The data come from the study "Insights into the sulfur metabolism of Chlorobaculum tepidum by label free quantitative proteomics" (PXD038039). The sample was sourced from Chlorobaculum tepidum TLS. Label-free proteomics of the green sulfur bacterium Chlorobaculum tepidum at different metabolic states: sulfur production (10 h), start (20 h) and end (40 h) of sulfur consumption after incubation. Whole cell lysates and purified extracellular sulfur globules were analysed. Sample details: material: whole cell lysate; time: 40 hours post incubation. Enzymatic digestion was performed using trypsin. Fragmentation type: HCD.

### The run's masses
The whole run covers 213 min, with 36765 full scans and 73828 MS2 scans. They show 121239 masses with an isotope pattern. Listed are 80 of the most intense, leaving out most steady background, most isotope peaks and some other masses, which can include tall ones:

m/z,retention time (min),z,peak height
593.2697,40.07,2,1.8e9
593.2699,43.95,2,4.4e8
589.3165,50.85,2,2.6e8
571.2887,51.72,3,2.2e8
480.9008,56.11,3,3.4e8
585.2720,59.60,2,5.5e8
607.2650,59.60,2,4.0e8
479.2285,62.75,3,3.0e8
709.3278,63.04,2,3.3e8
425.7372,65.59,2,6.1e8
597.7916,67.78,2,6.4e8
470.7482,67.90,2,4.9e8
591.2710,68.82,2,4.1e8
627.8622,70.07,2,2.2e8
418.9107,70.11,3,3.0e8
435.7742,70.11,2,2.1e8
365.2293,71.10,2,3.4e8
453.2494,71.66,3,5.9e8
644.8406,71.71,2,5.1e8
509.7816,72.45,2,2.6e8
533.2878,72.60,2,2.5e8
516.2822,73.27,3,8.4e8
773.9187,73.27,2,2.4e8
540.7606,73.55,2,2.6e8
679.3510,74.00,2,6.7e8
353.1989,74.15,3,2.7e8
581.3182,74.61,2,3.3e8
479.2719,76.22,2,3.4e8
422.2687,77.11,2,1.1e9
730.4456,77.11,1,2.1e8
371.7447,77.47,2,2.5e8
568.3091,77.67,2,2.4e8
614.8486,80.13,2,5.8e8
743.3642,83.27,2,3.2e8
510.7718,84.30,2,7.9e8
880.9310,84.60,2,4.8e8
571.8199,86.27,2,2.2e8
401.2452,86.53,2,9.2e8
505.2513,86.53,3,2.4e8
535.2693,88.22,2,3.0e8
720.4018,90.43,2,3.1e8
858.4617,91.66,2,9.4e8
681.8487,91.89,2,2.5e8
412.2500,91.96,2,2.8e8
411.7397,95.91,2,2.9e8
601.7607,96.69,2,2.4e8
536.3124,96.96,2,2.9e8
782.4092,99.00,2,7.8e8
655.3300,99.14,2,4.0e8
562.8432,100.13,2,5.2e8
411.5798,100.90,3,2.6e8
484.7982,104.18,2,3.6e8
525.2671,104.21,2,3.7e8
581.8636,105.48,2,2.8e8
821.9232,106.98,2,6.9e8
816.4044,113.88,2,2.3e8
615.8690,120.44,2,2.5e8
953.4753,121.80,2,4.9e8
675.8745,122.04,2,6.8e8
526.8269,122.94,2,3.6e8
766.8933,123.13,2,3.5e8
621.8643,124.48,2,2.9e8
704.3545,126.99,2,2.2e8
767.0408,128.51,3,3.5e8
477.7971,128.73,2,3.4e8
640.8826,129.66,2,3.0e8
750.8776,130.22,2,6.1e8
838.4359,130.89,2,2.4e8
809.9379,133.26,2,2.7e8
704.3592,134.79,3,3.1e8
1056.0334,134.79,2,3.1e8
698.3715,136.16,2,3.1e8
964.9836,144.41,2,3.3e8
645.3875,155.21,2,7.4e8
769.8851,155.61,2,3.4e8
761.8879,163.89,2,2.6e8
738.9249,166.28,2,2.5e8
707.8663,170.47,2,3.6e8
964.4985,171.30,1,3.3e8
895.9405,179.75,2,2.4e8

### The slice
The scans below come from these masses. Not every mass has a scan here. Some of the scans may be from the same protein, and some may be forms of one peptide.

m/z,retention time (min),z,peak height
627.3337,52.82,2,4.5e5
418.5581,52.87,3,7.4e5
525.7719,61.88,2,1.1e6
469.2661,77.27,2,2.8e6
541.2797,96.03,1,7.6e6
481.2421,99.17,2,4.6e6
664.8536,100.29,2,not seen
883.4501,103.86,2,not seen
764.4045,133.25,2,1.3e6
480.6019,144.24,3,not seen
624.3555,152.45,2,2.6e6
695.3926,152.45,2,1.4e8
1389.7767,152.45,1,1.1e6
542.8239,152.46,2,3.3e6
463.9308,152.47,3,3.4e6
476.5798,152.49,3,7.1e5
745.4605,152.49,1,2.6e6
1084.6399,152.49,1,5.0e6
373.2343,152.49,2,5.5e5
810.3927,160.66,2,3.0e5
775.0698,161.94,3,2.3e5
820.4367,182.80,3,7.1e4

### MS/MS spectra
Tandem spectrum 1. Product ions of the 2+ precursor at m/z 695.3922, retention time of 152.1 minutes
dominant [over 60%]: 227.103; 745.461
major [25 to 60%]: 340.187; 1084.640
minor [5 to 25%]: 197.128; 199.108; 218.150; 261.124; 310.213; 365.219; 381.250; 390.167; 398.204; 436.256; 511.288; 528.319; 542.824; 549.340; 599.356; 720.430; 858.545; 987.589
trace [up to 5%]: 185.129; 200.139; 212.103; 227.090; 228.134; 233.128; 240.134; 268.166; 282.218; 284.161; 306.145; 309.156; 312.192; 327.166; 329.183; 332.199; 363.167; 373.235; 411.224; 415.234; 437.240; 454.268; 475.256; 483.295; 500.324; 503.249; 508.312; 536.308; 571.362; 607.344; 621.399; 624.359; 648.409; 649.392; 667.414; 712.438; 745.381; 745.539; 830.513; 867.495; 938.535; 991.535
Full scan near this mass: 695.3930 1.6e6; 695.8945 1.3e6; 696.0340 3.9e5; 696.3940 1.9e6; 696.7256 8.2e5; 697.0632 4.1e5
Leading candidate: AAYPEIPVIAFAK, almost certain, 99%
Assigned peaks: int(IA) (185.13) | int(PV) (197.13) | int(PE-CO) (199.11) | y2-H2O (200.14) | y2 (218.15) | int(PE) (227.10) | int(YP-CO) (233.13) | int(YP) (261.12) | b3 (306.15) | int(IPV) (310.21) | int(IAF) (332.20) | int(PEI) (340.19) | y3 (365.22) | y7++ (373.24) | int(PVIA) (381.25) | int(YPE) (390.17) | y4 (436.26) | int(PEIP) (437.24) | int(YPEI) (503.25) | int(PVIAF) (528.32) | int(PEIPV) (536.31) | y10++ (542.82) | y5 (549.34) | int(PVIAFA) (599.36) | y11++ (624.36) | y6 (648.41) | int(PEIPVI) (649.39) | y7 (745.46) | y8 (858.55) | y9 (987.59) | y10 (1084.64)

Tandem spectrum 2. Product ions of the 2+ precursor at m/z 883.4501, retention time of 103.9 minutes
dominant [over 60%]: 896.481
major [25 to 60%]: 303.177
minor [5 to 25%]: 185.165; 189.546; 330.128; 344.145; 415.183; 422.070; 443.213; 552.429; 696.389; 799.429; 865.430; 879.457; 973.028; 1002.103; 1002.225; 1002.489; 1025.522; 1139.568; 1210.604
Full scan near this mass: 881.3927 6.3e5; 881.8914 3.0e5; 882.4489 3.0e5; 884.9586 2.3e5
Leading candidate: LVDDLANEPPPISETR, highly likely, 90%
Assigned peaks: a2 (185.17) | int(VDD) (330.13) | int(DDL) (344.15) | int(DDLA) (415.18) | b4 (443.21) | y7 (799.43) | y8-NH3 (879.46) | y8 (896.48) | y9 (1025.52) | y10 (1139.57) | y11 (1210.60)

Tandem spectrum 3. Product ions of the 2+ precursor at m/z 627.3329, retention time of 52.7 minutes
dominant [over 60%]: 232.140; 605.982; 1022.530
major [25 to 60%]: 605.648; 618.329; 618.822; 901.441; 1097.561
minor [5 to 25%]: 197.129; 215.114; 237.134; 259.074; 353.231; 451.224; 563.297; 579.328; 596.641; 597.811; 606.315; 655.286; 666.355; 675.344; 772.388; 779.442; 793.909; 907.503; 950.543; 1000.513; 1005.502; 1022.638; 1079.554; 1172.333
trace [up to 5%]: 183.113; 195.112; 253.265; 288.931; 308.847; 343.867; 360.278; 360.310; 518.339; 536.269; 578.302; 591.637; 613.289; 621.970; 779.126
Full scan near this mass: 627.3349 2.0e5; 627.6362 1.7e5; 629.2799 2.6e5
Leading candidate: RPVPESLQDGR, almost certain, 99%
Assigned peaks: int(PV) (197.13) | y2-NH3 (215.11) | y2 (232.14) | b2-NH3 (237.13) | b3 (353.23) | y8++ (451.22) | b5 (579.33) | precursor-H2O++ (618.33) | precursor-NH3++ (618.82) | b6 (666.36) | y6 (675.34) | b7 (779.44) | y8 (901.44) | b8 (907.50) | y9 (1000.51) | b9-NH3 (1005.50) | b9 (1022.53) | b10 (1079.55) | y10 (1097.56)

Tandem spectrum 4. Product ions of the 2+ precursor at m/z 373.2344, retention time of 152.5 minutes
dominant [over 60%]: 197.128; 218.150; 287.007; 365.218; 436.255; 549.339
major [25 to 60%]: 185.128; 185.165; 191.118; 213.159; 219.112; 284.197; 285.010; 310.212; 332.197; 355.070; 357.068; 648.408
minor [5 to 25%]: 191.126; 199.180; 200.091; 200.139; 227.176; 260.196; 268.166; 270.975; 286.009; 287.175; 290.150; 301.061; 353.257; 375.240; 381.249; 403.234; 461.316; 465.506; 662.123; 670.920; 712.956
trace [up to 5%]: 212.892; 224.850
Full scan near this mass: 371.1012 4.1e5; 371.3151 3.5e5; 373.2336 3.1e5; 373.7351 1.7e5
Against scan 1, this peptide measures about 644.32 Da lighter. The peaks in common include that scan's y2, y3, y4, y5 and y6.
Leading candidate: PVIAFAK, almost certain, 99%
Assigned peaks: int(IA) (185.13) | int(VI-CO) (185.17) | int(AF-CO) (191.12) | b2 (197.13) | y2-H2O (200.14) | int(VI) (213.16) | y2 (218.15) | int(AF) (219.11) | int(VIA) (284.20) | int(AFA) (290.15) | b3 (310.21) | int(IAF) (332.20) | a4 (353.26) | y3 (365.22) | b4 (381.25) | int(IAFA) (403.23) | y4 (436.26) | y5 (549.34) | y6 (648.41)

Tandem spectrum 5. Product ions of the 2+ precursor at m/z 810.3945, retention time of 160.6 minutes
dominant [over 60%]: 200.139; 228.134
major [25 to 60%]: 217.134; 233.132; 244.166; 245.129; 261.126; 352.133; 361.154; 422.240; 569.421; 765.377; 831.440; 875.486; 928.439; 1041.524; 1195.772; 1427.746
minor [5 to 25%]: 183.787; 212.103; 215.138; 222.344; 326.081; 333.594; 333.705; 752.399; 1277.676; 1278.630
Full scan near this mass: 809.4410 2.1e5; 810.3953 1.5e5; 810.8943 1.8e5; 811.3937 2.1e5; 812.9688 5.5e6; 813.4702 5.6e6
Leading candidate: NLGFM[Oxidation]LYDLDFQK, highly likely, 90%
Assigned peaks: a2 (200.14) | b2 (228.13) | int(GFM[Oxidation]) (352.13) | y3 (422.24) | y6 (765.38) | y7 (928.44) | y8 (1041.52)

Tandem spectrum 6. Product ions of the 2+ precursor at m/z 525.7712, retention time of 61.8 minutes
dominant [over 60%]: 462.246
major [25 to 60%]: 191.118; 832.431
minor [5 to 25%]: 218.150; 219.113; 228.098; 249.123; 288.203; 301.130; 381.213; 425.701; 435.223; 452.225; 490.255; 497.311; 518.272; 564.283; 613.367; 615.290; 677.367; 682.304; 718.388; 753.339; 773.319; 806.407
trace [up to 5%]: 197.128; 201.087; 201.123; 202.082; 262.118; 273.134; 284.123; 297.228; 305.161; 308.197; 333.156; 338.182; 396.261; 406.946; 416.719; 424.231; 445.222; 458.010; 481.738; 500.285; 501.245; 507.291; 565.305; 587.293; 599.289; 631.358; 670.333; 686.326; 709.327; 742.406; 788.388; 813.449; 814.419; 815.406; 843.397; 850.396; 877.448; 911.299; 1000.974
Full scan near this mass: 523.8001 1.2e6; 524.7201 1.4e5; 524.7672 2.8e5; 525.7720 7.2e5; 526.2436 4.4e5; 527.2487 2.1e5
Leading candidate: AFNSLHYAK, almost certain, 99%
Assigned peaks: a2 (191.12) | y2-NH3 (201.12) | y2 (218.15) | b2 (219.11) | a3 (305.16) | b3 (333.16) | int(SLH) (338.18) | y3 (381.21) | y7++ (416.72) | int(NSLH) (452.23) | y8-NH3++ (481.74) | y8++ (490.26) | y4-NH3 (501.25) | y4 (518.27) | y5 (631.36) | b6 (670.33) | y6 (718.39) | y7-H2O (814.42) | y7-NH3 (815.41) | y7 (832.43)

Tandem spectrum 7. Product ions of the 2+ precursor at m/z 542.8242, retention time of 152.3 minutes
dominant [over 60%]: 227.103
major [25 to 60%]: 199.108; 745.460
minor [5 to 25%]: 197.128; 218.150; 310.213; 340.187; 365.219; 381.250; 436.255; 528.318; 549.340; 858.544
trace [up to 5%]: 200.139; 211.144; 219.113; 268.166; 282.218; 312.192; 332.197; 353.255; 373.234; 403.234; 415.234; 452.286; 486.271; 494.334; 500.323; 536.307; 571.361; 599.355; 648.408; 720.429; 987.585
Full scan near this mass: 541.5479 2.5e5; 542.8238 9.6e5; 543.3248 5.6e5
Relative to scan 1, this peptide measures about 305.14 Da lighter. The two peak together, so the shorter may have broken off the longer in the ion source. The peaks in common include that scan's y3, y4, y5, y6, y7, y7++, y8 and y9.
Leading candidate: PEIPVIAFAK, almost certain, 99%
Assigned peaks: int(PV) (197.13) | a2 (199.11) | y2-H2O (200.14) | int(IP) (211.14) | y2 (218.15) | int(AF) (219.11) | b2 (227.10) | int(IPV) (310.21) | a3 (312.19) | int(IAF) (332.20) | b3 (340.19) | y3 (365.22) | y7++ (373.23) | int(PVIA) (381.25) | int(IAFA) (403.23) | y4 (436.26) | int(PVIAF) (528.32) | b5 (536.31) | y5 (549.34) | int(PVIAFA) (599.36) | y6 (648.41) | b7 (720.43) | y7 (745.46) | y8 (858.54) | y9 (987.59)

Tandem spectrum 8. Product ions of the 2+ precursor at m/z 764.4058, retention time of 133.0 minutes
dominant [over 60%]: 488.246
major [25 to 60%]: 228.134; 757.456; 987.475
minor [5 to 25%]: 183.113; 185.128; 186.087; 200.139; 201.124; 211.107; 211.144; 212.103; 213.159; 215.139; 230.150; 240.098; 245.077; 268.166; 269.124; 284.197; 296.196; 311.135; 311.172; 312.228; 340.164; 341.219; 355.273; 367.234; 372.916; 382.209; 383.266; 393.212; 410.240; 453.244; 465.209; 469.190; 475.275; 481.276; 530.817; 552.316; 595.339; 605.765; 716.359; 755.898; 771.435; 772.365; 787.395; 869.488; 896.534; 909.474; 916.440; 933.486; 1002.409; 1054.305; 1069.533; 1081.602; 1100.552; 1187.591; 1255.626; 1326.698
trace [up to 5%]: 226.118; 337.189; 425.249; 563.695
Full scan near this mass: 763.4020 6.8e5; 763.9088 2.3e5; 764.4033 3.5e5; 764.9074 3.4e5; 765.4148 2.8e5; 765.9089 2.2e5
Leading candidate: LNISIAEAIDPSER, almost certain, 99%
Assigned peaks: int(IS-H2O) (183.11) | int(IA) (185.13) | a2 (200.14) | int(IS) (201.12) | b2-NH3 (211.11) | b2 (228.13) | b3 (341.22) | b4-H2O (410.24) | y4 (488.25) | y6 (716.36) | precursor-NH3++ (755.90) | y7 (787.40) | y8 (916.44) | y9 (987.48) | y10 (1100.55) | y11 (1187.59)

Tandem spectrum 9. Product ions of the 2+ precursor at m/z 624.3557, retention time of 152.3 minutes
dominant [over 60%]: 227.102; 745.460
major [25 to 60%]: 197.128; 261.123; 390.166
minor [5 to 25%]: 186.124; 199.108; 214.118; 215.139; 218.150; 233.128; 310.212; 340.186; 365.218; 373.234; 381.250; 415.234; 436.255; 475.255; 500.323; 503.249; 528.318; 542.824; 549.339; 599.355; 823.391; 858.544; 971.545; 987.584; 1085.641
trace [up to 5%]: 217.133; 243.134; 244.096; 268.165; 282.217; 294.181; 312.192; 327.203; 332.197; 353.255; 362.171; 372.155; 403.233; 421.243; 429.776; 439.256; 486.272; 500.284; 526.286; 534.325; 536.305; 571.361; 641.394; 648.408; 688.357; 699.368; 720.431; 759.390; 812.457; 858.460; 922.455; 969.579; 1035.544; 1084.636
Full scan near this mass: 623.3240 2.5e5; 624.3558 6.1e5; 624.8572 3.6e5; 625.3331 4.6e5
Compared with scan 1, the neutral mass is about 142.07 Da lighter. The two peak together, so the shorter may have broken off the longer in the ion source. Shared peaks include that scan's y5, y6, y7, y7++, y8, y9, y10 and y10++.
Leading candidate: YPEIPVIAFAK, almost certain, 99%
Assigned peaks: int(PV) (197.13) | int(PE-CO) (199.11) | int(EI-CO) (215.14) | y2 (218.15) | int(PE) (227.10) | a2 (233.13) | int(EI) (243.13) | b2 (261.12) | int(IPV) (310.21) | int(IAF) (332.20) | int(PEI) (340.19) | a3 (362.17) | y3 (365.22) | b3-H2O (372.16) | y7++ (373.23) | int(PVIA) (381.25) | b3 (390.17) | int(IAFA) (403.23) | y8++ (429.78) | y4 (436.26) | int(EIPV) (439.26) | a4 (475.26) | b4 (503.25) | int(PVIAF) (528.32) | int(PEIPV) (536.31) | y10++ (542.82) | y5 (549.34) | int(PVIAFA) (599.36) | y6 (648.41) | b6 (699.37) | y7 (745.46) | b7 (812.46) | y8 (858.54) | y9-H2O (969.58) | y9 (987.58) | y10 (1084.64) | y10 isotope (1085.64)

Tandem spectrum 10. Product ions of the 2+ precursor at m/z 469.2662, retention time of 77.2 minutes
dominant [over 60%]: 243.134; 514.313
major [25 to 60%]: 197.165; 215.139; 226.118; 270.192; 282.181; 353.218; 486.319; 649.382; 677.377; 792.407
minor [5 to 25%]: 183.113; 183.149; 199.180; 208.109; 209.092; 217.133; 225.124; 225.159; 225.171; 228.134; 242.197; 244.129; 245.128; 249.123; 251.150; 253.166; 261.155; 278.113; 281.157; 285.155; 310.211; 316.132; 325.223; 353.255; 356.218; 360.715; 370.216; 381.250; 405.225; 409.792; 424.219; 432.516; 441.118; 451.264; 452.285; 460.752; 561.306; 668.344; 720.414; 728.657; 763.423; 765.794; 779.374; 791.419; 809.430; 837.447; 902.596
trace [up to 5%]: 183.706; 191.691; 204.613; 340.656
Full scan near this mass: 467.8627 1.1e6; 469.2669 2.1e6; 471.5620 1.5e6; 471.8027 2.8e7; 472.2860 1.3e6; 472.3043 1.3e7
Leading candidate: RIPFYNK, almost certain, 98%
Assigned peaks: a2 (242.20) | y2-NH3 (244.13) | b2-NH3 (253.17) | y2 (261.16) | b2 (270.19) | y3 (424.22) | precursor-NH3++ (460.75) | a4 (486.32) | b4 (514.31) | a5 (649.38) | y5 (668.34) | b5 (677.38) | a6 (763.42) | b6 (791.42)

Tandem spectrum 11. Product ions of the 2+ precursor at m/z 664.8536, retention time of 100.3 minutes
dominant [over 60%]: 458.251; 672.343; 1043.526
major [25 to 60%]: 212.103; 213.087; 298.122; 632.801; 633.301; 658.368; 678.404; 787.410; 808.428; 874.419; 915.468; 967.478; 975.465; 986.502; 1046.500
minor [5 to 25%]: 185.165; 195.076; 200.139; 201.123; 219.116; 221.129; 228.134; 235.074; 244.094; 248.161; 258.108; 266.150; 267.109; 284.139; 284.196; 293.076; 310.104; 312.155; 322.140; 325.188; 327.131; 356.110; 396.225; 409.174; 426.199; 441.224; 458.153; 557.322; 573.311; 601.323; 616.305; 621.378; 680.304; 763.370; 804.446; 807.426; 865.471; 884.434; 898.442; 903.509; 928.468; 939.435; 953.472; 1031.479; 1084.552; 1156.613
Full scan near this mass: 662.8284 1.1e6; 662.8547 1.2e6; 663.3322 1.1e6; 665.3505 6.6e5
Leading candidate: TALGAQETVPWR, almost certain, 99%
Assigned peaks: b4-H2O (325.19) | b5-H2O (396.23) | y3-NH3 (441.22) | y3 (458.25) | y4 (557.32) | y5 (658.37) | y6 (787.41) | y7-NH3 (898.44) | y7 (915.47) | y8 (986.50) | y9 (1043.53) | y10 (1156.61)

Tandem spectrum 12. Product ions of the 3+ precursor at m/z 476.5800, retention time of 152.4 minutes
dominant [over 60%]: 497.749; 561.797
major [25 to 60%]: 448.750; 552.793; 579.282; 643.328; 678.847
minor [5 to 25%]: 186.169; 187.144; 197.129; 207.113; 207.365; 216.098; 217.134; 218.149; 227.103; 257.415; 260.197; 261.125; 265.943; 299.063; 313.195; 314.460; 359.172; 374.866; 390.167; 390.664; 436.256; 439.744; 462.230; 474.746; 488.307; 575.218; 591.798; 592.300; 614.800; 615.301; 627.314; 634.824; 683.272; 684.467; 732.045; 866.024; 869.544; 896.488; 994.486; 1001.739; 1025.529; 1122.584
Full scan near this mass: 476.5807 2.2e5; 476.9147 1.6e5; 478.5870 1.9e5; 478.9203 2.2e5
Leading candidate: no confident match

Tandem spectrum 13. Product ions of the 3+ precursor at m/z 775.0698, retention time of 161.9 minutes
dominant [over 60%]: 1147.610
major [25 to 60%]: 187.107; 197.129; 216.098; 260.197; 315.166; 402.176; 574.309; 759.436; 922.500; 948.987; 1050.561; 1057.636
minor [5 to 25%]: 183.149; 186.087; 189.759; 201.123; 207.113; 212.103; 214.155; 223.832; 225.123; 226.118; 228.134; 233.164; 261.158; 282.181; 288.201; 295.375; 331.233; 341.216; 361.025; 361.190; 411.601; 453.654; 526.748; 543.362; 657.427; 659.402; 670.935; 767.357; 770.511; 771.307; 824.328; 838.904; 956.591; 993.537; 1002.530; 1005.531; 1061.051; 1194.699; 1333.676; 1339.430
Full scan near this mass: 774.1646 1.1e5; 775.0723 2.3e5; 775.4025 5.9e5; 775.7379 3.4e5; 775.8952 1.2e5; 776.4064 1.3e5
Leading candidate: SVQLDENNASAHTWLAAALALK, highly likely, 90%; else TNWLIAYQGEPGAYSEIAALR, less likely, 5%
Assigned peaks for the leading candidate: b2 (187.11) | y2 (260.20) | b3 (315.17) | y3 (331.23) | int(VQL) (341.22) | y7 (657.43) | y8 (770.51) | y9 (956.59) | y10 (1057.64) | y11 (1194.70)

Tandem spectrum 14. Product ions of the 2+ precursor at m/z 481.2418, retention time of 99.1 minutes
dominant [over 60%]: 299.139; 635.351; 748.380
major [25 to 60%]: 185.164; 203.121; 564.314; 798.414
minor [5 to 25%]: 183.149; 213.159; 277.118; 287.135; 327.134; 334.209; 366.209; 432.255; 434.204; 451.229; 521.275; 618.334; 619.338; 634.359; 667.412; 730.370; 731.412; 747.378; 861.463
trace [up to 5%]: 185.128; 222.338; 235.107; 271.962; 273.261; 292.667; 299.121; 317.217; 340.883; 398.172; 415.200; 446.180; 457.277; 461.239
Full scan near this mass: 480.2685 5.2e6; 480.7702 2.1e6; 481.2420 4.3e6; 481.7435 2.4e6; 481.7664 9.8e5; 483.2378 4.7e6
Leading candidate: YYAIFER, almost certain, 99%
Assigned peaks: int(AI) (185.13) | int(YA) (235.11) | int(FE) (277.12) | y2-NH3 (287.14) | a2 (299.14) | b2 (327.13) | b3 (398.17) | y3-NH3 (434.20) | y3 (451.23) | int(AIFE) (461.24) | y4 (564.31) | y5 (635.35) | y6 (798.41)
Probable second peptide in the scan: MVPLGM[Oxidation]LGK/2 at m/z 481.26, with y3 (317.22) | y5 (521.28) | y6 (634.36) | y7 (731.41)

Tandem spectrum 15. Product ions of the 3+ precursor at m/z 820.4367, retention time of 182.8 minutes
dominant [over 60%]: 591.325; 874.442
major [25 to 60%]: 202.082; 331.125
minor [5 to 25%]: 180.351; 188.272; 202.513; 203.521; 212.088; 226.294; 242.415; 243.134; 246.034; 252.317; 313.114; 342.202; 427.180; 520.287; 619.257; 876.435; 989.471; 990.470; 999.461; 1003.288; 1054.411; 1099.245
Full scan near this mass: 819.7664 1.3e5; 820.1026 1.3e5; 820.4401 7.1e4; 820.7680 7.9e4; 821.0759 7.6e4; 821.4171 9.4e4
Leading candidate: unassigned
A peptide near this m/z would explain some peaks: NSEILEVLIDKTLDPADAPTFR/3 at m/z 819.77, with b2 (202.08) | b3 (331.13) | y4 (520.29) | y5 (591.33) | y8 (874.44) | y9 (989.47)

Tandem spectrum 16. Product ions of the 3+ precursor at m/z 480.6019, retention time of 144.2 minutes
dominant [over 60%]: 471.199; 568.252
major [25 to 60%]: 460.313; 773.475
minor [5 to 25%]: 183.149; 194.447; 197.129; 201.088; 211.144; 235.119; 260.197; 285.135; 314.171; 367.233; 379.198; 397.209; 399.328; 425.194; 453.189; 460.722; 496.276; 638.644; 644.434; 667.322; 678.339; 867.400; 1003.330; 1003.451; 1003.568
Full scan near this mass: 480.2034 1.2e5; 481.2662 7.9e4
Leading candidate: HFADPVEAITVLK, almost certain, 99%
Assigned peaks: int(PV) (197.13) | int(EA) (201.09) | y2 (260.20) | b2 (285.14) | int(EAI) (314.17) | int(PVEA) (397.21) | b8-H2O++ (425.19) | b4-H2O (453.19) | y4 (460.31) | b4 (471.20) | b5 (568.25) | y6 (644.43) | b6 (667.32) | y7 (773.48) | b8 (867.40)

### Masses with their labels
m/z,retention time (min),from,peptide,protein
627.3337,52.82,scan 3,RPVPESLQDGR,pre-crRNA processing endonuclease (Q8KDC0)
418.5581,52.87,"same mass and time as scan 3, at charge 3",RPVPESLQDGR,pre-crRNA processing endonuclease (Q8KDC0)
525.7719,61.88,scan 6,AFNSLHYAK,Regulator of microtubule dynamics protein 1 (Q8KD65)
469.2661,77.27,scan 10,RIPFYNK,Regulator of microtubule dynamics protein 1 (Q8KD65)
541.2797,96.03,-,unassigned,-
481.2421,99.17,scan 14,YYAIFER,pre-crRNA processing endonuclease (Q8KDC0)
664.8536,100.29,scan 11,TALGAQETVPWR,SpoU rRNA methylase family protein (Q8KD02)
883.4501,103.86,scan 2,LVDDLANEPPPISETR,pre-crRNA processing endonuclease (Q8KDC0)
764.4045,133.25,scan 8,LNISIAEAIDPSER,Regulator of microtubule dynamics protein 1 (Q8KD65)
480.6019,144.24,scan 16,HFADPVEAITVLK,SpoU rRNA methylase family protein (Q8KD02)
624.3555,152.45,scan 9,YPEIPVIAFAK,hemE
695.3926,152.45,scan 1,AAYPEIPVIAFAK,hemE
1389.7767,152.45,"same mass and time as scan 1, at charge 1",AAYPEIPVIAFAK,hemE
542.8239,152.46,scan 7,PEIPVIAFAK,hemE
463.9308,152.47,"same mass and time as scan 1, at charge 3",AAYPEIPVIAFAK,hemE
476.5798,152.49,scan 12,unassigned,-
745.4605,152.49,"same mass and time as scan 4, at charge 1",PVIAFAK,hemE
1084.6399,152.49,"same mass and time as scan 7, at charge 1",PEIPVIAFAK,hemE
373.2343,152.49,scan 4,PVIAFAK,hemE
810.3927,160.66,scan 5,NLGFM[Oxidation]LYDLDFQK,pre-crRNA processing endonuclease (Q8KDC0)
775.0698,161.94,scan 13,SVQLDENNASAHTWLAAALALK,Regulator of microtubule dynamics protein 1 (Q8KD65)
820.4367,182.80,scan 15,unassigned,-

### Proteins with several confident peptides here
- Scans 1, 4, 7 and 9: 4 peptides of Uroporphyrinogen decarboxylase (hemE, Q8KAW2). These scans cover residues 233-245 of its 351 residues.
- Scans 2, 3, 5 and 14: 4 peptides of pre-crRNA processing endonuclease (CT1134, Q8KDC0). These scans cover residues 124-134, 148-154 and 178-206 of its 237 residues.
- Scans 6, 8, 10 and 13: 4 peptides of Regulator of microtubule dynamics protein 1 (CT1189, Q8KD65). These scans cover residues 56-64, 89-102, 105-111 and 119-140 of its 282 residues.
- Scans 11 and 16: 2 peptides of SpoU rRNA methylase family protein (CT1255, Q8KD02). These scans cover residues 62-86 of its 169 residues.